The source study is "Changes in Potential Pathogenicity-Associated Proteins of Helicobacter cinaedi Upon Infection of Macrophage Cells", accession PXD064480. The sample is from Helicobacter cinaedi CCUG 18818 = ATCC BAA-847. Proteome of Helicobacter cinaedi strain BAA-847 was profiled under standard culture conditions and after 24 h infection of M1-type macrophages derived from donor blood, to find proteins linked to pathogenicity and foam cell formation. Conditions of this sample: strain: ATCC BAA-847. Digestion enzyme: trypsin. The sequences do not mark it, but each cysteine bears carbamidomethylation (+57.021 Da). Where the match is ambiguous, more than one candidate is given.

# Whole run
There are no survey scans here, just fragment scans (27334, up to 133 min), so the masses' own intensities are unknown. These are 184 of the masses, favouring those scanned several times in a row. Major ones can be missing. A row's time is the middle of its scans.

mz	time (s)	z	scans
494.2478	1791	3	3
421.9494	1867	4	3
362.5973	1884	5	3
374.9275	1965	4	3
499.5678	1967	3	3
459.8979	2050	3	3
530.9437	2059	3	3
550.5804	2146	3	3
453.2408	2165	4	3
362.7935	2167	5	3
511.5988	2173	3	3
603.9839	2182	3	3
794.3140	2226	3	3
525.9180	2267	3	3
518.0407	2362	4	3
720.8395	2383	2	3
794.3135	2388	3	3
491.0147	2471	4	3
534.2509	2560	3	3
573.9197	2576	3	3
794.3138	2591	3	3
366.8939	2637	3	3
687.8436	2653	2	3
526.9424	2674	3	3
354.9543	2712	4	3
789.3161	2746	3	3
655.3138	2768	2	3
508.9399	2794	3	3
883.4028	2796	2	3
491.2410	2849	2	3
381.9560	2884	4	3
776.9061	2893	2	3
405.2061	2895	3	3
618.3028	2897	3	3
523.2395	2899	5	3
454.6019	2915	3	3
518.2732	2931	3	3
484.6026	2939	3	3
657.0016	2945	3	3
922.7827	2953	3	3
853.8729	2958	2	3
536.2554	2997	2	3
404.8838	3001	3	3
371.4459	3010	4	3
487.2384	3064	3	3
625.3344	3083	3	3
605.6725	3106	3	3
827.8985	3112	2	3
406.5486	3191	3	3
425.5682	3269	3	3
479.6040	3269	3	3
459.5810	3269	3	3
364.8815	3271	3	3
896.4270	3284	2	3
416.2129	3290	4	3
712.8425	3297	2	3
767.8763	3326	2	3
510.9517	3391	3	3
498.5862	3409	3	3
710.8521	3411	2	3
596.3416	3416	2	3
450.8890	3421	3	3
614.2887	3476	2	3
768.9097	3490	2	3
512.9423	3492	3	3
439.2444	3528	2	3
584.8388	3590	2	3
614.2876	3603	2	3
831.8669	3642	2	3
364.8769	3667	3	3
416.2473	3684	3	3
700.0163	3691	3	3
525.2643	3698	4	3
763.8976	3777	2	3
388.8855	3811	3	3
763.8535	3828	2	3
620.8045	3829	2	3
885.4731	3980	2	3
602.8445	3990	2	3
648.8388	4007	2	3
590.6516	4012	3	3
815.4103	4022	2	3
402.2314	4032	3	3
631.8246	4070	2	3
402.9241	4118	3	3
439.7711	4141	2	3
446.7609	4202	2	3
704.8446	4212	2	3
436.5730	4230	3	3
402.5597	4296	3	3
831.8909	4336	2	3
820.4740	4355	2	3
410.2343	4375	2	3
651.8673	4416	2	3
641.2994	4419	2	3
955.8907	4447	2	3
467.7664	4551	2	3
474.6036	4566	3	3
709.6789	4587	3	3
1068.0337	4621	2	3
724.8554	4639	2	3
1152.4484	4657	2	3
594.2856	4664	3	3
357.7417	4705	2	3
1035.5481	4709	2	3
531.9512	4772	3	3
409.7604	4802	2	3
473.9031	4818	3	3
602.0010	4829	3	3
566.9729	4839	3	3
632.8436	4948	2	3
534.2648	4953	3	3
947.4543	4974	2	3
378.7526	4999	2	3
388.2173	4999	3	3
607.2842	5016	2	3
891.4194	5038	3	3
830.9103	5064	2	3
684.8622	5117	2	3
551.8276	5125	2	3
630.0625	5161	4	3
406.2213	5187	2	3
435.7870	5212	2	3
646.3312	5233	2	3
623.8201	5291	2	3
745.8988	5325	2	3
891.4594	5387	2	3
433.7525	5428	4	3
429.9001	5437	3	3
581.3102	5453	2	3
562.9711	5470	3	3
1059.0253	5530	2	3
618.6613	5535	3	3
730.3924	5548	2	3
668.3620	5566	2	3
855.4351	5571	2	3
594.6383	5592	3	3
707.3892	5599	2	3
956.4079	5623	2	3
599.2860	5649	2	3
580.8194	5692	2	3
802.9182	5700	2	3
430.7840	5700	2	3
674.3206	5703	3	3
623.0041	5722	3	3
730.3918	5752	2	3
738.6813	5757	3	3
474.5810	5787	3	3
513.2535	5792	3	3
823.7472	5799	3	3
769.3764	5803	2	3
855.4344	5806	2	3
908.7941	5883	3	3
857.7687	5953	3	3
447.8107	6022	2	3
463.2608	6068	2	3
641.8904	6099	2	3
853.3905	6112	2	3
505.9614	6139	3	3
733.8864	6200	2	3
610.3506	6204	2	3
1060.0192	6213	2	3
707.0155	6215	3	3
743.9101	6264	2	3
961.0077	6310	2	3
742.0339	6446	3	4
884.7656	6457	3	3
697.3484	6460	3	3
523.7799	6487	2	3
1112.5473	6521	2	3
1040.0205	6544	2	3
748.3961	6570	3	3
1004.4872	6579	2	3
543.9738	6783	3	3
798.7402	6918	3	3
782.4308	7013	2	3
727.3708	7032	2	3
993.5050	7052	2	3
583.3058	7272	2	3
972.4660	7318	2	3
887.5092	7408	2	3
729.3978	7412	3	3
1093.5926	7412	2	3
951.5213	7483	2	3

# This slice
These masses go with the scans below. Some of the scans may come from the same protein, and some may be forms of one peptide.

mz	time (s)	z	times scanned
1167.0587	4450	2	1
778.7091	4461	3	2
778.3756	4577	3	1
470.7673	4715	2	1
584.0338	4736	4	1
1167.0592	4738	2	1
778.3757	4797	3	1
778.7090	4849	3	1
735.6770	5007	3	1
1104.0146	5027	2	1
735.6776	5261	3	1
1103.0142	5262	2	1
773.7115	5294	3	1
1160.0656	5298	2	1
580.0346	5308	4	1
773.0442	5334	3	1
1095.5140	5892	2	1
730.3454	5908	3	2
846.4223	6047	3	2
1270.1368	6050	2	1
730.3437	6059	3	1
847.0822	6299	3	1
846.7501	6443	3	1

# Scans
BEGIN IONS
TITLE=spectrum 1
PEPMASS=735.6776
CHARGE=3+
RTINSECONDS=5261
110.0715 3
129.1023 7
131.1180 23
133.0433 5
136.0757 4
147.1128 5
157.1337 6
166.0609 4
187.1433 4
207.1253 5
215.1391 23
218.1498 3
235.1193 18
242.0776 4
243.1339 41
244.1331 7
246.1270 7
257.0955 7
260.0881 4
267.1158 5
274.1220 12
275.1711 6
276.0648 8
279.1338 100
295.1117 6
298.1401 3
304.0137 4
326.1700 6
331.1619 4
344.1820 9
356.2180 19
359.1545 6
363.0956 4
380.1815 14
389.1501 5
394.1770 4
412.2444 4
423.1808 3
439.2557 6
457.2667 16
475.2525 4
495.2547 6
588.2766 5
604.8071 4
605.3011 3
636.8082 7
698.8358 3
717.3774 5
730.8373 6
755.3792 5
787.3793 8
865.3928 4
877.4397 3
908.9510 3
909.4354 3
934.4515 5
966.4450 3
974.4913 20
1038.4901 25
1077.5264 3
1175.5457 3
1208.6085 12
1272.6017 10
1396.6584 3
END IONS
Fragment ions:
- 110.0715: imm H
- 129.1023: y1-H2O
- 133.0433: imm C(cam)
- 136.0757: imm Y
- 147.1128: y1
- 218.1498: y2
- 242.0776: internal DSG-H2O
- 246.1270: a2
- 260.0881: internal DSG
- 274.1220: b2
- 275.1711: y3
- 359.1545: internal DSGV
- 363.0956: internal CDS
- 389.1501: b3
- 423.1808: internal GMPH
- 495.2547: y5
- 588.2766: y11 2+
- 604.8071: y12-CH4SO 2+
- 636.8082: y12 2+
- 698.8358: y14-CH4SO 2+
- 730.8373: y14 2+
- 755.3792: y7
- 787.3793: y15 2+
- 877.4397: y9-CH4SO
- 908.9510: y18 2+
- 934.4515: y19-CH4SO 2+
- 966.4450: y19 2+
- 974.4913: y10-CH4SO
- 1038.4901: y10
- 1175.5457: y11
- 1208.6085: y12-CH4SO
- 1272.6017: y12
- 1396.6584: y14-CH4SO
Peptide matches: {"LCDSGVIGMPHPDAM[Oxidation]IGYGAK": 0.99}

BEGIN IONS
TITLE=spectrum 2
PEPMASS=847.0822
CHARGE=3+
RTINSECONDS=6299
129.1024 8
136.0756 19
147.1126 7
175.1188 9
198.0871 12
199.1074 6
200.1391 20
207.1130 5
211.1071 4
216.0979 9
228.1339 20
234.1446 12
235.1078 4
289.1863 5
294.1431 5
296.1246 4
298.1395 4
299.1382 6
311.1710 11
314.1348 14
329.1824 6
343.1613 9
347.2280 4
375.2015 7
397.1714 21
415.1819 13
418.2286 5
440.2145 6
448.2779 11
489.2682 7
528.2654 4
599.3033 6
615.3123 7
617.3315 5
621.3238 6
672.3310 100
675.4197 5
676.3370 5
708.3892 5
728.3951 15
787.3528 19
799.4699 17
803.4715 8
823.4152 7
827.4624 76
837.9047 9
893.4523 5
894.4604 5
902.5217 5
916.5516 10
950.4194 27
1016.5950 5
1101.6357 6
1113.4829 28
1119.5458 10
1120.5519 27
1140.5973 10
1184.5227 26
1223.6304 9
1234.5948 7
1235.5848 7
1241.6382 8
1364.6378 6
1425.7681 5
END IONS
Fragment ions:
- 136.0756: imm Y
- 175.1188: y1
- 199.1074: internal PT
- 207.1130: internal AY-CO
- 235.1078: internal AY
- 296.1246: internal PTD-H2O
- 298.1395: internal PAE
- 314.1348: internal PTD
- 375.2015: y3
- 415.1819: internal PTDT
- 528.2654: internal PTDTL
- 599.3033: internal PTDTLA
- 615.3123: b5
- 621.3238: b11 2+
- 672.3310: y6
- 728.3951: b6
- 787.3528: y7
- 799.4699: a7
- 827.4624: b7
- 950.4194: y8
- 1113.4829: y9
- 1140.5973: b10
- 1184.5227: y10
- 1223.6304: b11-H2O
- 1241.6382: b11
- 1425.7681: b13
Peptide matches: {"LRN[Deamidated]TELVPTDTLAYYDPAEAER with an M+1 precursor": 0.90}

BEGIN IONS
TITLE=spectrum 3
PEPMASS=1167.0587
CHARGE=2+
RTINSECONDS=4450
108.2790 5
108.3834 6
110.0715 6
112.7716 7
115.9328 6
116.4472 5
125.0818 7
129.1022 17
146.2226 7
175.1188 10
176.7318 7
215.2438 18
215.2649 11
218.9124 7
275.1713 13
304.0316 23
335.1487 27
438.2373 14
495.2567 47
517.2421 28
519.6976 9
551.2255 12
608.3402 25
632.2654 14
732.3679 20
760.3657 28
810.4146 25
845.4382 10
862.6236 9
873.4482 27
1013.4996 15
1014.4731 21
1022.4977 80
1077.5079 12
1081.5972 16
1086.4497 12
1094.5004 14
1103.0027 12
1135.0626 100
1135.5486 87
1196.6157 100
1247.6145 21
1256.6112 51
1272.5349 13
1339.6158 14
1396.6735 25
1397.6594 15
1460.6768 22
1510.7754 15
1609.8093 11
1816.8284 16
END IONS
Against scan 1, the neutral mass is about 128.09 Da heavier. The peaks in common include scan 1's y3 and y5. Moved by the same mass: scan 1's b3 to 517.2421 (b4 here).
Fragment ions:
- 110.0715: imm H
- 129.1022: y1-H2O
- 275.1713: y3
- 438.2373: y4
- 495.2567: y5
- 517.2421: b4
- 608.3402: y6
- 732.3679: a7
- 760.3657: b7
- 810.4146: y8
- 873.4482: b8
- 1022.4977: y10
- 1077.5079: b10
- 1094.5004: y21-NH3 2+
- 1103.0027: y21 2+
- 1135.0626: prec-CH4SO 2+
- 1247.6145: b12-CH4SO
- 1256.6112: y12
- 1396.6735: y14-CH4SO
- 1460.6768: y14
Peptide matches: {"KLCDSGVIGM[Oxidation]PHPDAMIGYGAK": 0.99}

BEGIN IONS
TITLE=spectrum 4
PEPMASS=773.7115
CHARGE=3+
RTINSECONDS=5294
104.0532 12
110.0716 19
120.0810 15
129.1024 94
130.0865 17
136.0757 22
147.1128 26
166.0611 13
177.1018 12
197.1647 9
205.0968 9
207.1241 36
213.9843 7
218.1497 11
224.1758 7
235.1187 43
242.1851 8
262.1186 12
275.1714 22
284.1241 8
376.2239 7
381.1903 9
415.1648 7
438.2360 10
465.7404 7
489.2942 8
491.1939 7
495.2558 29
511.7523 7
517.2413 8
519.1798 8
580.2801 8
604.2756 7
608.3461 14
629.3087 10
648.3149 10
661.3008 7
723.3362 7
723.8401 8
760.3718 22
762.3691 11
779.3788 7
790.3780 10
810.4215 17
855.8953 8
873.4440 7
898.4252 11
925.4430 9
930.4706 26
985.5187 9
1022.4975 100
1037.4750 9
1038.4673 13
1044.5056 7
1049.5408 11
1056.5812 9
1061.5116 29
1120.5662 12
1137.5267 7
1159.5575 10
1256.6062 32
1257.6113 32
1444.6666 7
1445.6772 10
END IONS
Fragment ions:
- 104.0532: imm M
- 110.0716: imm H
- 129.1024: y1-H2O
- 130.0865: y1-NH3
- 136.0757: imm Y
- 147.1128: y1
- 207.1241: internal PH-CO
- 218.1497: y2
- 224.1758: b2-H2O
- 235.1187: internal PH
- 242.1851: b2
- 275.1714: y3
- 284.1241: internal PDA
- 415.1648: internal PDAM
- 438.2360: y4
- 465.7404: b9 2+
- 495.2558: y5
- 511.7523: y10 2+
- 517.2413: b4
- 580.2801: y11 2+
- 604.2756: b5
- 608.3461: y6
- 648.3149: b12 2+
- 661.3008: b6
- 760.3718: b7
- 779.3788: y15 2+
- 810.4215: y8
- 873.4440: b8
- 925.4430: y9
- 930.4706: b9
- 1022.4975: y10
- 1038.4673: y20 2+
- 1061.5116: b10
- 1159.5575: y11
- 1256.6062: y12
- 1257.6113: y12 isotope
- 1444.6666: y14
- 1445.6772: y14 isotope
Peptide matches: {"KLCDSGVIGMPHPDAMIGYGAK with an M+2 precursor": 0.99}

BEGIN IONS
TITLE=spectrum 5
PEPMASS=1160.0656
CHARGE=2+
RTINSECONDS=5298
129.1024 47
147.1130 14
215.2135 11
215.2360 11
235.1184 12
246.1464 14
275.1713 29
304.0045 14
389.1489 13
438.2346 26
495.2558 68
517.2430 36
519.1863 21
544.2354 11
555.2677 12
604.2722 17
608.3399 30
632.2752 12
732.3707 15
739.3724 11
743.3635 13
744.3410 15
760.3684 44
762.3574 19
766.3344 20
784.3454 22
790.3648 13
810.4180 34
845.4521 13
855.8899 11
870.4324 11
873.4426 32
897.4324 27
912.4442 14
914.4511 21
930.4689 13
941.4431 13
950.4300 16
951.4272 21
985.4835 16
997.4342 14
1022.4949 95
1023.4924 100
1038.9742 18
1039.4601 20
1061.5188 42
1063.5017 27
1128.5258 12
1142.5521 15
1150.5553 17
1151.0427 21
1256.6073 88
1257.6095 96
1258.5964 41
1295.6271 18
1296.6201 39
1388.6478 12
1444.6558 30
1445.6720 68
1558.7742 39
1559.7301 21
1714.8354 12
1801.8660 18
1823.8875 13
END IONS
Fragment ions:
- 129.1024: y1-H2O
- 147.1130: y1
- 275.1713: y3
- 389.1489: internal LCD
- 438.2346: y4
- 495.2558: y5
- 517.2430: b4
- 604.2722: b5
- 608.3399: y6
- 732.3707: a7
- 739.3724: y7
- 760.3684: b7
- 810.4180: y8
- 845.4521: a8
- 873.4426: b8
- 930.4689: b9
- 1022.4949: y10
- 1023.4924: y10 isotope
- 1061.5188: b10
- 1150.5553: prec-NH3 2+
- 1256.6073: y12
- 1257.6095: y12 isotope
- 1295.6271: b12
- 1296.6201: b12 isotope
- 1444.6558: y14
Peptide matches: {"KLCDSGVIGMPHPDAMIGYGAK with an M+2 precursor": 0.99}

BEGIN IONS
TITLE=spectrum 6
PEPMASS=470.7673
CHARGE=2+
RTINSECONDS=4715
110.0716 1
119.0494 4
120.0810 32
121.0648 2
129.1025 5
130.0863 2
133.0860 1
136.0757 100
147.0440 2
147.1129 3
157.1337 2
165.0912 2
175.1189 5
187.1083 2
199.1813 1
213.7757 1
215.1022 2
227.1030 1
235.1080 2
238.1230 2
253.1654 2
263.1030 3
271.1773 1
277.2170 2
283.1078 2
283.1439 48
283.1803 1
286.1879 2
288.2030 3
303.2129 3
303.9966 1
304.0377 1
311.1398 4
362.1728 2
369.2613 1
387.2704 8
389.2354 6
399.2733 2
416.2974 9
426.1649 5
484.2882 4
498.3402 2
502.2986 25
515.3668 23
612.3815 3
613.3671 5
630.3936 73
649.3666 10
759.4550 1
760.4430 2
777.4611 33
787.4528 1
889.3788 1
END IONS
Fragment ions:
- 120.0810: imm F
- 129.1025: y1-H2O
- 130.0863: y1-NH3
- 136.0757: imm Y
- 147.1129: y1
- 187.1083: internal DV-CO
- 215.1022: internal DV
- 235.1080: internal FD-CO
- 263.1030: internal FD
- 283.1439: a2
- 286.1879: y2-NH3
- 303.2129: y2
- 311.1398: b2
- 362.1728: internal FDV
- 369.2613: internal VLR
- 389.2354: y6 2+
- 399.2733: y3-NH3
- 416.2974: y3
- 426.1649: b3
- 484.2882: internal DVLR
- 498.3402: y4-NH3
- 515.3668: y4
- 612.3815: y5-H2O
- 613.3671: y5-NH3
- 630.3936: y5
- 759.4550: y6-H2O
- 760.4430: y6-NH3
- 777.4611: y6
Peptide matches: {"YFDVLRK": 0.99}

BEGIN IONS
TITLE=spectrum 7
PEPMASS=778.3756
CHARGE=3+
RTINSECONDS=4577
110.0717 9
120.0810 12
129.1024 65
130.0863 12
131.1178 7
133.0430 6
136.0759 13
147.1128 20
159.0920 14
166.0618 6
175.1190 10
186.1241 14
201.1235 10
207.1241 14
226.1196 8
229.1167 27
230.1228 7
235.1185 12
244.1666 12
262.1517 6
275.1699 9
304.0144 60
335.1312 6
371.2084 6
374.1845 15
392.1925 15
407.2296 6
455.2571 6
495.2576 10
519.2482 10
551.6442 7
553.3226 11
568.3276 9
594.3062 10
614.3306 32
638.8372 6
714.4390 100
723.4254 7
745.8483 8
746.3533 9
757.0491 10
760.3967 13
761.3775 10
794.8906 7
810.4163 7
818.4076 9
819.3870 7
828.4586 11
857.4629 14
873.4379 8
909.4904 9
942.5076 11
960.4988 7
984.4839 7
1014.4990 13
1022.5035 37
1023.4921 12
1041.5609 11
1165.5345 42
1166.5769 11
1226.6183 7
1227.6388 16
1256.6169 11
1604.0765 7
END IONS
The same neutral mass as scan 3, in a different charge state, but 2 min later. Recurring here: that scan's b8, y3, y5, y8, y10 and y12.
Fragment ions:
- 110.0717: imm H
- 129.1024: y1-H2O
- 130.0863: y1-NH3
- 133.0430: imm C(cam)
- 136.0759: imm Y
- 147.1128: y1
- 201.1235: y2-NH3
- 275.1699: y3
- 495.2576: y5
- 810.4163: y8
- 873.4379: b8
- 1022.5035: y10
- 1256.6169: y12
Peptide matches: {"KLCDSGVIGM[Oxidation]PHPDAMIGYGAK": 0.90}

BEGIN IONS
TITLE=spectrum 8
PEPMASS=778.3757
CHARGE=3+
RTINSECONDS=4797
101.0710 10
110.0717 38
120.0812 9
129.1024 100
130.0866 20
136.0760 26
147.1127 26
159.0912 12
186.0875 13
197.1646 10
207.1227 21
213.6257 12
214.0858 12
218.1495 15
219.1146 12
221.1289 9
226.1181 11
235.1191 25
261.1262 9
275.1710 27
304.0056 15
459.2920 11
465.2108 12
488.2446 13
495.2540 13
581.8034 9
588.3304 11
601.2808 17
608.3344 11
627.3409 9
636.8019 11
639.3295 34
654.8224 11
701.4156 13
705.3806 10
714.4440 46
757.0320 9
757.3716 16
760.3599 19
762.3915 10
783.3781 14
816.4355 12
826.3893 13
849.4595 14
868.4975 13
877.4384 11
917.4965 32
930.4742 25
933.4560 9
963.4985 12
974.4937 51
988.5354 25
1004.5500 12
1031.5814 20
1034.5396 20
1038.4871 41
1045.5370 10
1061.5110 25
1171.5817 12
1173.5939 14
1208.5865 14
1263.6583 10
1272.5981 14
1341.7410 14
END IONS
The same precursor as scan 7, but 4 min later. A modification may sit on another residue here, which would move the fragments between the two sites. The peaks in common include scan 7's y1, y3 and y5.
Fragment ions:
- 110.0717: imm H
- 129.1024: y1-H2O
- 130.0866: y1-NH3
- 136.0760: imm Y
- 147.1127: y1
- 218.1495: y2
- 275.1710: y3
- 495.2540: y5
- 608.3344: y6
- 636.8019: y12 2+
- 760.3599: b7
- 877.4384: y9-CH4SO
- 930.4742: b9
- 974.4937: y10-CH4SO
- 1038.4871: y10
- 1061.5110: b10
- 1272.5981: y12
Peptide matches: {"KLCDSGVIGMPHPDAM[Oxidation]IGYGAK": 0.90}
Looks chimeric with: IM[Oxidation]IHQPLGGAQGQATDIEIQAK, charge 3, m/z 779.07; its peaks: b2 261.1262, y4 459.2920, y5 588.3304, b5 639.3295, y6 701.4156, b7 849.4595, b9 963.4985, b10 1034.5396

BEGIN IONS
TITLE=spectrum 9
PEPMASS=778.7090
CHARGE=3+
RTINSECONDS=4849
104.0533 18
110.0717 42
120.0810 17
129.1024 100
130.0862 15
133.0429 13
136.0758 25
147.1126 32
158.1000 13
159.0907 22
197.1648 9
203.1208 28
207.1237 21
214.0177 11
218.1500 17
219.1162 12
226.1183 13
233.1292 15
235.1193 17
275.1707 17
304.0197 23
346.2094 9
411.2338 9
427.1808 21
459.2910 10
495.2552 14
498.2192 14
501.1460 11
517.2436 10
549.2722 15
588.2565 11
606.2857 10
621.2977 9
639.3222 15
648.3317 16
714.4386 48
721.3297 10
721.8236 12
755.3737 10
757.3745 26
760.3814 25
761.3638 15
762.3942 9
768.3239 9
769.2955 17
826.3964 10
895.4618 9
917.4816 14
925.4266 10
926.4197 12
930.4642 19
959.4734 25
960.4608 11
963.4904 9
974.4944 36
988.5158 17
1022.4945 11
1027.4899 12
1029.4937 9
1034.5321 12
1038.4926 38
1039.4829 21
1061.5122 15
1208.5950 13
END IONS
Fragment ions:
- 104.0533: imm M
- 110.0717: imm H
- 129.1024: y1-H2O
- 130.0862: y1-NH3
- 133.0429: imm C(cam)
- 136.0758: imm Y
- 147.1126: y1
- 218.1500: y2
- 275.1707: y3
- 495.2552: y5
- 517.2436: b4
- 721.8236: y14-H2O 2+
- 755.3737: y7
- 930.4642: b9
- 974.4944: y10-CH4SO
- 1038.4926: y10
- 1061.5122: b10
Peptide matches: {"KLCDSGVIGMPHPDAM[Oxidation]IGYGAK with an M+1 precursor": 0.90}

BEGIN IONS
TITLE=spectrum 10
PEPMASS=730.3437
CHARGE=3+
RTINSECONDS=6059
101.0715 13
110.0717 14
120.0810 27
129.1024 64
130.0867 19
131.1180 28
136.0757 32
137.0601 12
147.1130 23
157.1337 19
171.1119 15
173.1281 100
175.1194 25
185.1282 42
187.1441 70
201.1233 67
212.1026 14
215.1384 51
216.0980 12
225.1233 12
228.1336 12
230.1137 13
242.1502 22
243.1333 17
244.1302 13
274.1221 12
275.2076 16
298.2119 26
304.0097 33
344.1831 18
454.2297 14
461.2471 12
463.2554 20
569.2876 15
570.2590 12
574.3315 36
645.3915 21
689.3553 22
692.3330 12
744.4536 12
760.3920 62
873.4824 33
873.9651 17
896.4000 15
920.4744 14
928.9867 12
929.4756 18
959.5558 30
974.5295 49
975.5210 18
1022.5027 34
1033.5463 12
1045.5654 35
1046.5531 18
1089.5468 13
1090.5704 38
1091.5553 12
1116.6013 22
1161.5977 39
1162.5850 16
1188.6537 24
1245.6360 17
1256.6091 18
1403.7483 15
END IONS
Against scan 1, this peptide measures about 16.00 Da lighter. Shared peaks include that scan's b2 and y1. Shifted by that mass: scan 1's y10 to 1022.5027, y12 to 1256.6091.
Fragment ions:
- 110.0717: imm H
- 129.1024: y1-H2O
- 130.0867: y1-NH3
- 136.0757: imm Y
- 147.1130: y1
- 201.1233: y2-NH3
- 274.1221: b2
- 454.2297: y9-H2O 2+
- 1022.5027: y10
- 1256.6091: y12
Peptide matches: {"LCDSGVIGMPHPDAMIGYGAK": 0.60}
Looks chimeric with: SLIQTLESQTQSQVQEIKK, charge 3, m/z 730.07; its peaks: y2 275.2076, y5 645.3915, y8 959.5558, y10 1188.6537, y12 1403.7483

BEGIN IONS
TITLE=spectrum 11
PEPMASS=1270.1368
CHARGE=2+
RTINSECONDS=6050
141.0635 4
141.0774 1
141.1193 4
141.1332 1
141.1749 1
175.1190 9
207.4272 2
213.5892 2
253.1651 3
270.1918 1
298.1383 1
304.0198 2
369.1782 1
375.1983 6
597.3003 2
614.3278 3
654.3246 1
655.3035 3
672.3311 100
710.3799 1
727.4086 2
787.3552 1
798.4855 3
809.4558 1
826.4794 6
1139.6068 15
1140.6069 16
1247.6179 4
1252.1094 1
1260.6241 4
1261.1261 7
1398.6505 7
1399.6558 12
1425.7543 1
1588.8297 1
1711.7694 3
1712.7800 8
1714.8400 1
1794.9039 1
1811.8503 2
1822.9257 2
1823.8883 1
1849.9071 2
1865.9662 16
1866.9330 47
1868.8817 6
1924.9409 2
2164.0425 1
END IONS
Fragment ions:
- 175.1190: y1
- 253.1651: b2-NH3
- 270.1918: b2
- 298.1383: internal PAE
- 369.1782: internal PAEA
- 375.1983: y3
- 597.3003: b5-NH3
- 614.3278: b5
- 654.3246: y6-H2O
- 655.3035: y6-NH3
- 672.3311: y6
- 710.3799: b6-NH3
- 727.4086: b6
- 787.3552: y7
- 798.4855: a7
- 809.4558: b7-NH3
- 826.4794: b7
- 1139.6068: b10
- 1140.6069: b10 isotope
- 1260.6241: prec-NH3 2+
- 1261.1261: prec-NH3 2+ isotope
- 1398.6505: y12
- 1399.6558: y12 isotope
- 1711.7694: y15
- 1712.7800: y15 isotope
Peptide matches: {"LRNTELVPTDTLAYYDPAEAER with an M+2 precursor": 0.90}

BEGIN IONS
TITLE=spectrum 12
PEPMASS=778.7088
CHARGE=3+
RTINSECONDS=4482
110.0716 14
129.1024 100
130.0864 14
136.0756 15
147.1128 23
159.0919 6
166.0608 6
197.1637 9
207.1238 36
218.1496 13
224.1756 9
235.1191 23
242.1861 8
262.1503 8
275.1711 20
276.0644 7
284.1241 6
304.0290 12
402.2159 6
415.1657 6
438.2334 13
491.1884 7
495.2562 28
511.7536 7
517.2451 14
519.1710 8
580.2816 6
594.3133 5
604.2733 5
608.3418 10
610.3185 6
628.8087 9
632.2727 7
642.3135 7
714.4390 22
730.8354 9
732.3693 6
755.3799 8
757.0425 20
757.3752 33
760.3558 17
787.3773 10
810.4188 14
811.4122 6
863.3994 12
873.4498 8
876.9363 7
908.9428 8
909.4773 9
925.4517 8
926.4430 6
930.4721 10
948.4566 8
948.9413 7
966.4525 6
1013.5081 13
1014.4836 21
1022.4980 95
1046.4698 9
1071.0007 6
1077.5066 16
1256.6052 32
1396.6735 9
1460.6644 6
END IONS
Fragment ions:
- 110.0716: imm H
- 129.1024: y1-H2O
- 130.0864: y1-NH3
- 136.0756: imm Y
- 147.1128: y1
- 207.1238: internal PH-CO
- 218.1496: y2
- 224.1756: b2-H2O
- 235.1191: internal PH
- 242.1861: b2
- 275.1711: y3
- 276.0644: internal CD
- 284.1241: internal PDA
- 402.2159: b3
- 415.1657: internal PDAM
- 438.2334: y4
- 495.2562: y5
- 511.7536: y10 2+
- 517.2451: b4
- 580.2816: y11 2+
- 604.2733: b5
- 608.3418: y6
- 628.8087: y12 2+
- 730.8354: y14 2+
- 755.3799: y15-CH4SO 2+
- 757.0425: prec-CH4SO 3+
- 757.3752: prec-CH4SO 3+ isotope
- 787.3773: y15 2+
- 810.4188: y8
- 863.3994: b16 2+
- 873.4498: b8
- 876.9363: y18-CH4SO 2+
- 908.9428: y18 2+
- 925.4517: y9
- 930.4721: b9
- 966.4525: y19 2+
- 1013.5081: b10-CH4SO
- 1022.4980: y10
- 1046.4698: y20 2+
- 1077.5066: b10
- 1256.6052: y12
- 1396.6735: y14-CH4SO
- 1460.6644: y14
Peptide matches: {"KLCDSGVIGM[Oxidation]PHPDAMIGYGAK with an M+1 precursor": 0.99}

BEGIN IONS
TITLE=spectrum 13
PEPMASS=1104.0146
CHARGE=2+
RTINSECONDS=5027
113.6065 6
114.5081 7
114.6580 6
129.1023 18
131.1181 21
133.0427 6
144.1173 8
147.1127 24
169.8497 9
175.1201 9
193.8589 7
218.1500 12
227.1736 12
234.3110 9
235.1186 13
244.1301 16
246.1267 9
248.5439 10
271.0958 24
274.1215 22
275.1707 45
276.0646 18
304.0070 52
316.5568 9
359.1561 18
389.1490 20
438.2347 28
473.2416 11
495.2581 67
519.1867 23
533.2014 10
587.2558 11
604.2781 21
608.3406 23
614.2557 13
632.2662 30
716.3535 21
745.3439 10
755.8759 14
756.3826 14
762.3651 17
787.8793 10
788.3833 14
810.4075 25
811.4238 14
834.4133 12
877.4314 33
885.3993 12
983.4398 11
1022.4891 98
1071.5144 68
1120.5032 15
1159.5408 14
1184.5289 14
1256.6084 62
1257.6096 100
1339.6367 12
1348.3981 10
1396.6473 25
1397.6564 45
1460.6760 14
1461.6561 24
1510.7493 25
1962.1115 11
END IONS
Fragment ions:
- 129.1023: y1-H2O
- 133.0427: imm C(cam)
- 147.1127: y1
- 218.1500: y2
- 244.1301: internal SGV
- 246.1267: a2
- 274.1215: b2
- 275.1707: y3
- 359.1561: internal DSGV
- 389.1490: b3
- 438.2347: y4
- 495.2581: y5
- 533.2014: b5
- 604.2781: a6
- 608.3406: y6
- 614.2557: b6-H2O
- 632.2662: b6
- 810.4075: y8
- 1022.4891: y10
- 1256.6084: y12
- 1257.6096: y12 isotope
- 1339.6367: y13-CH4SO
- 1460.6760: y14
Peptide matches: {"LCDSGVIGM[Oxidation]PHPDAMIGYGAK with an M+2 precursor": 0.99}

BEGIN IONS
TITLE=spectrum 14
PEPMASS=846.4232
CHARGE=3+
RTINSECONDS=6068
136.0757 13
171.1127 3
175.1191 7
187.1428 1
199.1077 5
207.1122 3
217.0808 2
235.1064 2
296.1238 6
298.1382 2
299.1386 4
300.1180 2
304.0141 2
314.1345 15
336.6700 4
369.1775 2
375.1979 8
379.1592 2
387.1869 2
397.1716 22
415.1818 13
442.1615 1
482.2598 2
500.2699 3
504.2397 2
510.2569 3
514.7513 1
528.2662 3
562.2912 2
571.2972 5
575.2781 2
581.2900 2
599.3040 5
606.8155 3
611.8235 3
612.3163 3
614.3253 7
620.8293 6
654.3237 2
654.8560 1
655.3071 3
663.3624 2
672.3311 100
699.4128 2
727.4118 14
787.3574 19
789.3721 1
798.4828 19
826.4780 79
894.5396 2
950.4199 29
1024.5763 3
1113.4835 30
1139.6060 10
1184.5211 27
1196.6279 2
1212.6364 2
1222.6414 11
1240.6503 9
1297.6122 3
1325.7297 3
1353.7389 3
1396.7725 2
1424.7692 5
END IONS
Fragment ions:
- 136.0757: imm Y
- 171.1127: internal PT-CO
- 175.1191: y1
- 199.1077: internal PT
- 207.1122: internal AY-CO
- 217.0808: internal TD
- 235.1064: internal AY
- 296.1238: internal PTD-H2O
- 298.1382: internal PAE
- 314.1345: internal PTD
- 336.6700: y6 2+
- 369.1775: internal PAEA
- 375.1979: y3
- 415.1818: internal PTDT
- 442.1615: internal YYD
- 504.2397: y4
- 528.2662: internal PTDTL
- 575.2781: y5
- 599.3040: internal PTDTLA
- 611.8235: b11-H2O 2+
- 612.3163: b11-NH3 2+
- 614.3253: b5
- 620.8293: b11 2+
- 654.3237: y6-H2O
- 655.3071: y6-NH3
- 672.3311: y6
- 699.4128: a6
- 727.4118: b6
- 787.3574: y7
- 798.4828: a7
- 826.4780: b7
- 950.4199: y8
- 1024.5763: b9
- 1113.4835: y9
- 1139.6060: b10
- 1184.5211: y10
- 1222.6414: b11-H2O
- 1240.6503: b11
- 1297.6122: y11
- 1353.7389: b12
- 1396.7725: a13
- 1424.7692: b13
Peptide matches: {"LRNTELVPTDTLAYYDPAEAER": 0.99}

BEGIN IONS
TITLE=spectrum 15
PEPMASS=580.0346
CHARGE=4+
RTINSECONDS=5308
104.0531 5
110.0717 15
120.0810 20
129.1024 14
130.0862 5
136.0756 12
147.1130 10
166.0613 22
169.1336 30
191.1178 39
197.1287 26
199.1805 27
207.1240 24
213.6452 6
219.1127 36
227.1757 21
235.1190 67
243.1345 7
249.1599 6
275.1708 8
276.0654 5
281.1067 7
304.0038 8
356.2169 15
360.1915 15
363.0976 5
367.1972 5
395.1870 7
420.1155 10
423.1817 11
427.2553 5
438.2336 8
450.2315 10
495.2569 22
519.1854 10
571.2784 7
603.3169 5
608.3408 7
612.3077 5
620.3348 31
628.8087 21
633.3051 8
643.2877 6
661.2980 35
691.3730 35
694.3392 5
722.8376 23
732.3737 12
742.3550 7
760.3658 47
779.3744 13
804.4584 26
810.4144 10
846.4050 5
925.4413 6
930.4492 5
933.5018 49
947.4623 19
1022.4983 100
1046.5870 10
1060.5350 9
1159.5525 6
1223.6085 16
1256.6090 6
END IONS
Against scan 3, the neutral mass is about 15.99 Da lighter. The peaks in common include that scan's b7, y3, y4, y5, y6, y8, y10 and y12.
Fragment ions:
- 104.0531: imm M
- 110.0717: imm H
- 129.1024: y1-H2O
- 130.0862: y1-NH3
- 136.0756: imm Y
- 147.1130: y1
- 275.1708: y3
- 363.0976: internal CDS
- 420.1155: internal CDSG
- 423.1817: internal GMPH
- 438.2336: y4
- 495.2569: y5
- 571.2784: b11-NH3 2+
- 608.3408: y6
- 628.8087: y12 2+
- 633.3051: a6
- 643.2877: b6-H2O
- 661.2980: b6
- 722.8376: y14 2+
- 732.3737: a7
- 742.3550: b7-H2O
- 760.3658: b7
- 779.3744: y15 2+
- 810.4144: y8
- 925.4413: y9
- 1022.4983: y10
- 1159.5525: y11
- 1256.6090: y12
Peptide matches: {"KLCDSGVIGMPHPDAMIGYGAK": 0.99}
Looks chimeric with: AFVPVYITENHVGYK, charge 3, m/z 579.64; its peaks: b2 219.1127, y3 367.1972, y7 846.4050, y8 947.4623, y9 1060.5350, y10 1223.6085

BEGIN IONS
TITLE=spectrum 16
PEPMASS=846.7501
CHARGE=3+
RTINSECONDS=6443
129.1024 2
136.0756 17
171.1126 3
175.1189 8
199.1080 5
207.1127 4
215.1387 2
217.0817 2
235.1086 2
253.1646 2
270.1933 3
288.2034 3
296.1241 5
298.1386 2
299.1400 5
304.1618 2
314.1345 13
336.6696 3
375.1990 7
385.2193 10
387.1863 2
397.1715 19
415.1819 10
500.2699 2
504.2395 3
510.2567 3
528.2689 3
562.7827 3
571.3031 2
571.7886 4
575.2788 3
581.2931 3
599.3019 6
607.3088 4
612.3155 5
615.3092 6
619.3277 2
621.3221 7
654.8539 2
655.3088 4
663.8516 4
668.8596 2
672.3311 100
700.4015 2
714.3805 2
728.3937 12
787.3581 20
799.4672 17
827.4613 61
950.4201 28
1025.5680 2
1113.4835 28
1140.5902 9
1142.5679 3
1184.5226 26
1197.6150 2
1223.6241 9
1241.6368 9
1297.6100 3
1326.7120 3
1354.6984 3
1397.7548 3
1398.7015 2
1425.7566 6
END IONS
Compared with scan 14, this peptide measures about 0.98 Da heavier. Recurring here: that scan's y5, y6, y6 2+, y7, y8, y9, y10 and y11. Shifted by that mass: scan 14's b5 to 615.3092, b6 to 728.3937, b7 to 827.4613, b9 to 1025.5680, b10 to 1140.5902.
Fragment ions:
- 136.0756: imm Y
- 171.1126: internal PT-CO
- 175.1189: y1
- 199.1080: internal PT
- 207.1127: internal AY-CO
- 215.1387: internal TL
- 217.0817: internal N[Deamidated]T
- 235.1086: internal AY
- 253.1646: b2-NH3
- 270.1933: b2
- 296.1241: internal PTD-H2O
- 298.1386: internal PAE
- 304.1618: y2
- 314.1345: internal PTD
- 336.6696: y6 2+
- 375.1990: y3
- 385.2193: b3
- 415.1819: internal PTDT
- 504.2395: y4
- 528.2689: internal PTDTL
- 575.2788: y5
- 599.3019: internal PTDTLA
- 612.3155: b11-H2O 2+
- 615.3092: b5
- 621.3221: b11 2+
- 655.3088: y6-NH3
- 668.8596: b12-H2O 2+
- 672.3311: y6
- 700.4015: a6
- 728.3937: b6
- 787.3581: y7
- 799.4672: a7
- 827.4613: b7
- 950.4201: y8
- 1025.5680: b9
- 1113.4835: y9
- 1140.5902: b10
- 1184.5226: y10
- 1223.6241: b11-H2O
- 1241.6368: b11
- 1297.6100: y11
- 1397.7548: a13
- 1425.7566: b13
Peptide matches: {"LRN[Deamidated]TELVPTDTLAYYDPAEAER": 0.98}

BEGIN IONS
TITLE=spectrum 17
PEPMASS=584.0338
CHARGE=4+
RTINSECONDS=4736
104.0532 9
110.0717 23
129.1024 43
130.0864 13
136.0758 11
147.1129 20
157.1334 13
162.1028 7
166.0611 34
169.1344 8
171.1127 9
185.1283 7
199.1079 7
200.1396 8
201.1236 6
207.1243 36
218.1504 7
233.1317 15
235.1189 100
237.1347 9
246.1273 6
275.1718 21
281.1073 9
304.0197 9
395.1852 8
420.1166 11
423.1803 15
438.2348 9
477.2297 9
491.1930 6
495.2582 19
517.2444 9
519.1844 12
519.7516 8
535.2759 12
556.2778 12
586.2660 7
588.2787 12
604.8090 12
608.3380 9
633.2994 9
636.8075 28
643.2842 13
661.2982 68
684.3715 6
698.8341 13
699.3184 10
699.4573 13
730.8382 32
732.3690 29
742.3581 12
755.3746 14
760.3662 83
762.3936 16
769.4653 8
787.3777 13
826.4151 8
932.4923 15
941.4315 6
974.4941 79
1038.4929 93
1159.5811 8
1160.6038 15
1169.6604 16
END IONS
Same neutral mass as scan 8, in a different charge state. Shared peaks include that scan's b7, y1, y2, y3, y5, y6, y10 and y12 2+.
Fragment ions:
- 104.0532: imm M
- 110.0717: imm H
- 129.1024: y1-H2O
- 130.0864: y1-NH3
- 136.0758: imm Y
- 147.1129: y1
- 171.1127: internal IG
- 200.1396: y2-H2O
- 201.1236: y2-NH3
- 207.1243: internal PH-CO
- 218.1504: y2
- 235.1189: internal PH
- 275.1718: y3
- 420.1166: internal CDSG
- 423.1803: internal GMPH
- 438.2348: y4
- 495.2582: y5
- 517.2444: b4
- 519.7516: y10 2+
- 556.2778: y11-CH4SO 2+
- 586.2660: b5-H2O
- 588.2787: y11 2+
- 604.8090: y12-CH4SO 2+
- 608.3380: y6
- 633.2994: a6
- 636.8075: y12 2+
- 643.2842: b6-H2O
- 661.2982: b6
- 698.8341: y14-CH4SO 2+
- 730.8382: y14 2+
- 732.3690: a7
- 742.3581: b7-H2O
- 755.3746: y7
- 760.3662: b7
- 787.3777: y15 2+
- 826.4151: y8
- 941.4315: y9
- 974.4941: y10-CH4SO
- 1038.4929: y10
Peptide matches: {"KLCDSGVIGMPHPDAM[Oxidation]IGYGAK": 0.99}

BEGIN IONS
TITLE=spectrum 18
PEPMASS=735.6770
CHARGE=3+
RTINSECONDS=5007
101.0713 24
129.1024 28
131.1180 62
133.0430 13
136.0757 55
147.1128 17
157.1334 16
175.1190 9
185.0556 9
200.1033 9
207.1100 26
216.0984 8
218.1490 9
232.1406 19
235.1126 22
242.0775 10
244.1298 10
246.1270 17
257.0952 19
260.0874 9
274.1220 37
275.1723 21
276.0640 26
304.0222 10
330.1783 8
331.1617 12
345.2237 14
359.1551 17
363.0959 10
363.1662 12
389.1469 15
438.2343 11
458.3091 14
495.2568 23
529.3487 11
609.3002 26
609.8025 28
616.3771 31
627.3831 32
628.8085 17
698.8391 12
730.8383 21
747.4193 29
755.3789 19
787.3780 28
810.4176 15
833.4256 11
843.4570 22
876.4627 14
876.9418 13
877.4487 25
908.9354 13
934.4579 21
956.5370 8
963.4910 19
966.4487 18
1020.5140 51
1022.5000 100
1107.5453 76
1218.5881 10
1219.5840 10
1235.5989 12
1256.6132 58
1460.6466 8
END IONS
The same precursor as scan 1, but 4 min earlier. A modification may sit on another residue here, which would move the fragments between the two sites. Recurring here: that scan's y1, y2, y3, y5, y14 2+, y15 2+, y18 2+ and y19 2+.
Fragment ions:
- 129.1024: y1-H2O
- 133.0430: imm C(cam)
- 136.0757: imm Y
- 147.1128: y1
- 218.1490: y2
- 242.0775: internal DSG-H2O
- 244.1298: internal SGV
- 246.1270: a2
- 260.0874: internal DSG
- 274.1220: b2
- 275.1723: y3
- 359.1551: internal DSGV
- 363.0959: internal CDS
- 389.1469: b3
- 438.2343: y4
- 495.2568: y5
- 628.8085: y12 2+
- 698.8391: y14-CH4SO 2+
- 730.8383: y14 2+
- 755.3789: y15-CH4SO 2+
- 787.3780: y15 2+
- 810.4176: y8
- 876.9418: y18-CH4SO 2+
- 877.4487: y18-CH4SO 2+ isotope
- 908.9354: y18 2+
- 934.4579: y19-CH4SO 2+
- 966.4487: y19 2+
- 1022.5000: y10
- 1256.6132: y12
- 1460.6466: y14
Peptide matches: {"LCDSGVIGM[Oxidation]PHPDAMIGYGAK": 0.99}
Looks chimeric with: YAQSGSEMSALLGR, charge 2, m/z 735.36; its peaks: y1 175.1190, y2 232.1406, y3 345.2237, b3 363.1662, y4 458.3091, y5 529.3487, y6 616.3771, y7 747.4193, y8 876.4627, y9 963.4910, y10 1020.5140, y11 1107.5453, y12 1235.5989

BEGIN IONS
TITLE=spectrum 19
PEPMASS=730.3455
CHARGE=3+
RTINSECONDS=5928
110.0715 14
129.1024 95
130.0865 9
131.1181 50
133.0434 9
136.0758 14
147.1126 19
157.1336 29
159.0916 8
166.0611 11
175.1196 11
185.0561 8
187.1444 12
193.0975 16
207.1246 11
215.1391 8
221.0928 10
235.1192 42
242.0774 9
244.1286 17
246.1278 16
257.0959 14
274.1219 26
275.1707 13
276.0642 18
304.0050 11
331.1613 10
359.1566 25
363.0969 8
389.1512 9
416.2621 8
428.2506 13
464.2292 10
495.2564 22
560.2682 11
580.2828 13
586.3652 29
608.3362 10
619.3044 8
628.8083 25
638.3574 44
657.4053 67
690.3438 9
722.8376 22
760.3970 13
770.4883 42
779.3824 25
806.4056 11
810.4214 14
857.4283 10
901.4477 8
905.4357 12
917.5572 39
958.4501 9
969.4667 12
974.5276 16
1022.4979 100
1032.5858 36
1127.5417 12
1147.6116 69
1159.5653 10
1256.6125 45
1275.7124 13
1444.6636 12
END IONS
Against scan 18, this peptide measures about 15.99 Da lighter. The peaks in common include scan 18's b3, y1, y3, y5, y8, y10, y12 and y12 2+. Shifted by that mass, divided by the ion's charge: scan 18's y14 to 1444.6636, y14 2+ to 722.8376, y15 2+ to 779.3824, y19 2+ to 958.4501.
Fragment ions:
- 110.0715: imm H
- 129.1024: y1-H2O
- 130.0865: y1-NH3
- 133.0434: imm C(cam)
- 136.0758: imm Y
- 147.1126: y1
- 244.1286: internal SGV
- 246.1278: a2
- 274.1219: b2
- 275.1707: y3
- 359.1566: internal DSGV
- 363.0969: internal CDS
- 389.1512: b3
- 495.2564: y5
- 580.2828: y11 2+
- 608.3362: y6
- 628.8083: y12 2+
- 722.8376: y14 2+
- 779.3824: y15 2+
- 810.4214: y8
- 857.4283: y17 2+
- 958.4501: y19 2+
- 1022.4979: y10
- 1159.5653: y11
- 1256.6125: y12
- 1444.6636: y14
Peptide matches: {"LCDSGVIGMPHPDAMIGYGAK": 0.99}
Looks chimeric with: ALKDDFIAGIQLR, charge 2, m/z 730.42; its peaks: y1 175.1196, y3 416.2621, b4 428.2506, y5 586.3652, y6 657.4053, b6 690.3438, y7 770.4883, y8 917.5572, y9 1032.5858, y10 1147.6116, y11 1275.7124

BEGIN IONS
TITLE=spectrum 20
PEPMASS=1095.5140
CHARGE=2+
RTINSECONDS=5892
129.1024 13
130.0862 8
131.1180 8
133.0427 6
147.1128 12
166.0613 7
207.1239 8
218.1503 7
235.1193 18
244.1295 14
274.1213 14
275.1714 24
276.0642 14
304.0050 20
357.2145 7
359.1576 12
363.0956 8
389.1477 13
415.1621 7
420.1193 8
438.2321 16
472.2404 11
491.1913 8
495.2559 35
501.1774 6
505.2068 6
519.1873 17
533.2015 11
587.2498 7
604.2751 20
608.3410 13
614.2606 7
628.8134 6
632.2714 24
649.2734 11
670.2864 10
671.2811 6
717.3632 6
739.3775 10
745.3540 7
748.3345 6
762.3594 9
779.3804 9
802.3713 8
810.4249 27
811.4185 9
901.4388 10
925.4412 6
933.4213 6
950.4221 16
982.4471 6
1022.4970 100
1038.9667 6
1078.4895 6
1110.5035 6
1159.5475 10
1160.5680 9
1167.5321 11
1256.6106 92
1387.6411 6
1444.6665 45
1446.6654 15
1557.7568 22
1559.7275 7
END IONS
Fragment ions:
- 129.1024: y1-H2O
- 130.0862: y1-NH3
- 133.0427: imm C(cam)
- 147.1128: y1
- 207.1239: internal PH-CO
- 218.1503: y2
- 235.1193: internal PH
- 244.1295: internal SGV
- 274.1213: b2
- 275.1714: y3
- 276.0642: internal CD
- 357.2145: internal SGVI
- 359.1576: internal DSGV
- 363.0956: internal CDS
- 389.1477: b3
- 415.1621: internal PDAM
- 420.1193: internal CDSG
- 438.2321: y4
- 495.2559: y5
- 505.2068: a5
- 533.2015: b5
- 604.2751: a6
- 608.3410: y6
- 614.2606: b6-H2O
- 628.8134: y12 2+
- 632.2714: b6
- 649.2734: internal PHPDAM
- 717.3632: a7
- 739.3775: y7
- 745.3540: b7
- 779.3804: y15 2+
- 802.3713: b8
- 810.4249: y8
- 925.4412: y9
- 933.4213: b9
- 1022.4970: y10
- 1159.5475: y11
- 1167.5321: b11
- 1256.6106: y12
- 1387.6411: y13
- 1444.6665: y14
- 1557.7568: y15
Peptide matches: {"LCDSGVIGMPHPDAMIGYGAK with an M+1 precursor": 0.99}

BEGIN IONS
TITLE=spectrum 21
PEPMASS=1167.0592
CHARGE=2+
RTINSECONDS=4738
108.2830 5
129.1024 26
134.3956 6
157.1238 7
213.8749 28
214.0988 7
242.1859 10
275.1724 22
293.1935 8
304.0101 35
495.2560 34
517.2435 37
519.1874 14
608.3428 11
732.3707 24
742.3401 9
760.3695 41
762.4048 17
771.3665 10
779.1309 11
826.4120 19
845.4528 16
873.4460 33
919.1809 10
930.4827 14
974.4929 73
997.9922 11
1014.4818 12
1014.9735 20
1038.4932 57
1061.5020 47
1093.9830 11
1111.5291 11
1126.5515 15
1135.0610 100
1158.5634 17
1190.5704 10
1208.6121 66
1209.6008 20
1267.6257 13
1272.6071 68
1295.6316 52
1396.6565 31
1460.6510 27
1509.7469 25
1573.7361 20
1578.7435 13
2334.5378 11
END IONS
The same precursor as scan 3, but 5 min later. A modification may sit on another residue here, which would move the fragments between the two sites. Shared peaks include that scan's b4, b7, b8, y3, y5, y6 and y14.
Fragment ions:
- 129.1024: y1-H2O
- 242.1859: b2
- 275.1724: y3
- 495.2560: y5
- 517.2435: b4
- 608.3428: y6
- 732.3707: a7
- 760.3695: b7
- 826.4120: y8
- 845.4528: a8
- 873.4460: b8
- 930.4827: b9
- 974.4929: y10-CH4SO
- 1038.4932: y10
- 1061.5020: b10
- 1135.0610: prec-CH4SO 2+
- 1158.5634: b11
- 1208.6121: y12-CH4SO
- 1267.6257: a12
- 1272.6071: y12
- 1295.6316: b12
- 1460.6510: y14
- 1509.7469: y15-CH4SO
- 1573.7361: y15
- 1578.7435: b15
Peptide matches: {"KLCDSGVIGMPHPDAM[Oxidation]IGYGAK": 0.99}

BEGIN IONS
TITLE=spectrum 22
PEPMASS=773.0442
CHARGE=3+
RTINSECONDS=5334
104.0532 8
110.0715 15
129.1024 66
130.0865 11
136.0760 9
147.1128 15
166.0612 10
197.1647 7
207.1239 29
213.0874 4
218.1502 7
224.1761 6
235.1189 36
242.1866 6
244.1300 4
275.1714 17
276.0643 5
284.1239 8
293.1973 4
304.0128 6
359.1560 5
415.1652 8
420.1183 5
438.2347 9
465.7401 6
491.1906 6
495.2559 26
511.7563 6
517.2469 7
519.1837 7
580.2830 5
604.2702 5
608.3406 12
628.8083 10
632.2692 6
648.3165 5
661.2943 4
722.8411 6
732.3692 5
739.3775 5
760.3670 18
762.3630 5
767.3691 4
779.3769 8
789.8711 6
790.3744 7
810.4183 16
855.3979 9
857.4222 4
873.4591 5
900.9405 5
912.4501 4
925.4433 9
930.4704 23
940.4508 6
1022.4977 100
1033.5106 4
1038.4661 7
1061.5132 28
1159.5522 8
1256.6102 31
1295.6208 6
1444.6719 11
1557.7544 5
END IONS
The same neutral mass as scan 15, in a different charge state and at about the same time. Recurring here: scan 15's y8, y9, y10, y11, y12, y12 2+, y14 2+ and y15 2+.
Fragment ions:
- 104.0532: imm M
- 110.0715: imm H
- 129.1024: y1-H2O
- 130.0865: y1-NH3
- 136.0760: imm Y
- 147.1128: y1
- 207.1239: internal PH-CO
- 213.0874: internal PD
- 218.1502: y2
- 224.1761: b2-H2O
- 235.1189: internal PH
- 242.1866: b2
- 244.1300: internal SGV
- 275.1714: y3
- 276.0643: internal CD
- 284.1239: internal PDA
- 359.1560: internal DSGV
- 415.1652: internal PDAM
- 420.1183: internal CDSG
- 438.2347: y4
- 465.7401: b9 2+
- 495.2559: y5
- 511.7563: y10 2+
- 517.2469: b4
- 580.2830: y11 2+
- 604.2702: b5
- 608.3406: y6
- 628.8083: y12 2+
- 648.3165: b12 2+
- 661.2943: b6
- 722.8411: y14 2+
- 732.3692: a7
- 739.3775: y7
- 760.3670: b7
- 767.3691: prec-NH3 3+
- 779.3769: y15 2+
- 789.8711: b15 2+
- 790.3744: b15 2+ isotope
- 810.4183: y8
- 855.3979: b16 2+
- 857.4222: y17 2+
- 873.4591: b8
- 900.9405: y18 2+
- 925.4433: y9
- 930.4704: b9
- 940.4508: b18 2+
- 1022.4977: y10
- 1033.5106: a10
- 1038.4661: y20 2+
- 1061.5132: b10
- 1159.5522: y11
- 1256.6102: y12
- 1295.6208: b12
- 1444.6719: y14
- 1557.7544: y15
Peptide matches: {"KLCDSGVIGMPHPDAMIGYGAK": 0.99}

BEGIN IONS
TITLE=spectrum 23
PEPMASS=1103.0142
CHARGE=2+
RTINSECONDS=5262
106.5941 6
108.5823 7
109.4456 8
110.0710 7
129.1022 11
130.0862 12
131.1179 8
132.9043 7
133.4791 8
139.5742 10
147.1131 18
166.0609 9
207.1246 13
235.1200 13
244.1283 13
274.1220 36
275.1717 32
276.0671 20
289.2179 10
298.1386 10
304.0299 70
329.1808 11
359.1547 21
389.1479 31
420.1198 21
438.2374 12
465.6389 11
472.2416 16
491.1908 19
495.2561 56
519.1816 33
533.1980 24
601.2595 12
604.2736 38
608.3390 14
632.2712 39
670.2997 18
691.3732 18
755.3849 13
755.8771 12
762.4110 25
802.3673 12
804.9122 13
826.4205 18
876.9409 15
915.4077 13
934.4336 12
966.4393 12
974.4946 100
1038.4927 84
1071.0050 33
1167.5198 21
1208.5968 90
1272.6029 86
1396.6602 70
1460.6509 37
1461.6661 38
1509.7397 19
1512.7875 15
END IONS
The same neutral mass as scan 1, at another charge and at about the same time. Recurring here: that scan's b3, y1, y3, y5, y7, y10, y12 and y19 2+.
Fragment ions:
- 110.0710: imm H
- 129.1022: y1-H2O
- 130.0862: y1-NH3
- 147.1131: y1
- 244.1283: internal SGV
- 274.1220: b2
- 275.1717: y3
- 359.1547: internal DSGV
- 389.1479: b3
- 420.1198: internal CDSG
- 438.2374: y4
- 495.2561: y5
- 533.1980: b5
- 604.2736: a6
- 608.3390: y6
- 632.2712: b6
- 691.3732: y7-CH4SO
- 755.3849: y7
- 762.4110: y8-CH4SO
- 802.3673: b8
- 826.4205: y8
- 915.4077: b9-H2O
- 966.4393: y19 2+
- 974.4946: y10-CH4SO
- 1038.4927: y10
- 1071.0050: prec-CH4SO 2+
- 1167.5198: b11
- 1272.6029: y12
- 1396.6602: y14-CH4SO
- 1460.6509: y14
- 1461.6661: y14 isotope
Peptide matches: {"LCDSGVIGMPHPDAM[Oxidation]IGYGAK": 0.99}

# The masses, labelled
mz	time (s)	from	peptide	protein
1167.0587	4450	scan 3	KLCDSGVIGM[Oxidation]PHPDAMIGYGAK	DUF6815 domain-containing protein (A0AAI8MKN8)
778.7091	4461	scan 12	KLCDSGVIGM[Oxidation]PHPDAMIGYGAK with an M+1 precursor	DUF6815 domain-containing protein (A0AAI8MKN8)
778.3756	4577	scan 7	KLCDSGVIGM[Oxidation]PHPDAMIGYGAK	DUF6815 domain-containing protein (A0AAI8MKN8)
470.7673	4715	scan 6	YFDVLRK	DUF6815 domain-containing protein (A0AAI8MKN8)
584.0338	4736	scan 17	KLCDSGVIGMPHPDAM[Oxidation]IGYGAK	DUF6815 domain-containing protein (A0AAI8MKN8)
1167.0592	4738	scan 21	KLCDSGVIGMPHPDAM[Oxidation]IGYGAK	DUF6815 domain-containing protein (A0AAI8MKN8)
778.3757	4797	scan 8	KLCDSGVIGMPHPDAM[Oxidation]IGYGAK	DUF6815 domain-containing protein (A0AAI8MKN8)
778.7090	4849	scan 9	KLCDSGVIGMPHPDAM[Oxidation]IGYGAK with an M+1 precursor	DUF6815 domain-containing protein (A0AAI8MKN8)
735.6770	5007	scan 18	LCDSGVIGM[Oxidation]PHPDAMIGYGAK	DUF6815 domain-containing protein (A0AAI8MKN8)
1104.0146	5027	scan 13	LCDSGVIGM[Oxidation]PHPDAMIGYGAK with an M+2 precursor	DUF6815 domain-containing protein (A0AAI8MKN8)
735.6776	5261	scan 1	LCDSGVIGMPHPDAM[Oxidation]IGYGAK	DUF6815 domain-containing protein (A0AAI8MKN8)
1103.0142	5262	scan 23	LCDSGVIGMPHPDAM[Oxidation]IGYGAK	DUF6815 domain-containing protein (A0AAI8MKN8)
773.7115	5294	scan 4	KLCDSGVIGMPHPDAMIGYGAK with an M+2 precursor	DUF6815 domain-containing protein (A0AAI8MKN8)
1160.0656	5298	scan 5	KLCDSGVIGMPHPDAMIGYGAK with an M+2 precursor	DUF6815 domain-containing protein (A0AAI8MKN8)
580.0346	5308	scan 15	KLCDSGVIGMPHPDAMIGYGAK	DUF6815 domain-containing protein (A0AAI8MKN8)
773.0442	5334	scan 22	KLCDSGVIGMPHPDAMIGYGAK	DUF6815 domain-containing protein (A0AAI8MKN8)
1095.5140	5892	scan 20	LCDSGVIGMPHPDAMIGYGAK with an M+1 precursor	DUF6815 domain-containing protein (A0AAI8MKN8)
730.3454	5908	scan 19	LCDSGVIGMPHPDAMIGYGAK	DUF6815 domain-containing protein (A0AAI8MKN8)
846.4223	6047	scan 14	LRNTELVPTDTLAYYDPAEAER	DUF6815 domain-containing protein (A0AAI8MKN8)
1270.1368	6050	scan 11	LRNTELVPTDTLAYYDPAEAER with an M+2 precursor	DUF6815 domain-containing protein (A0AAI8MKN8)
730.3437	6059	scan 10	LCDSGVIGMPHPDAMIGYGAK (uncertain)	DUF6815 domain-containing protein (A0AAI8MKN8), if the peptide is right
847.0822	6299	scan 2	LRN[Deamidated]TELVPTDTLAYYDPAEAER with an M+1 precursor	DUF6815 domain-containing protein (A0AAI8MKN8)
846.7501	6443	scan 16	LRN[Deamidated]TELVPTDTLAYYDPAEAER	DUF6815 domain-containing protein (A0AAI8MKN8)

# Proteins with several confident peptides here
- Scans 1, 2, 3, 4, 5, 6, 7, 8, 9, 11, 12, 13, 14, 15, 16, 17, 18, 19, 20, 21, 22 and 23: 4 peptides of DUF6815 domain-containing protein (HCBAA847_0066, A0AAI8MKN8). These scans cover residues 85-112 and 118-139 of its 372 residues. Scan 10 may belong here too.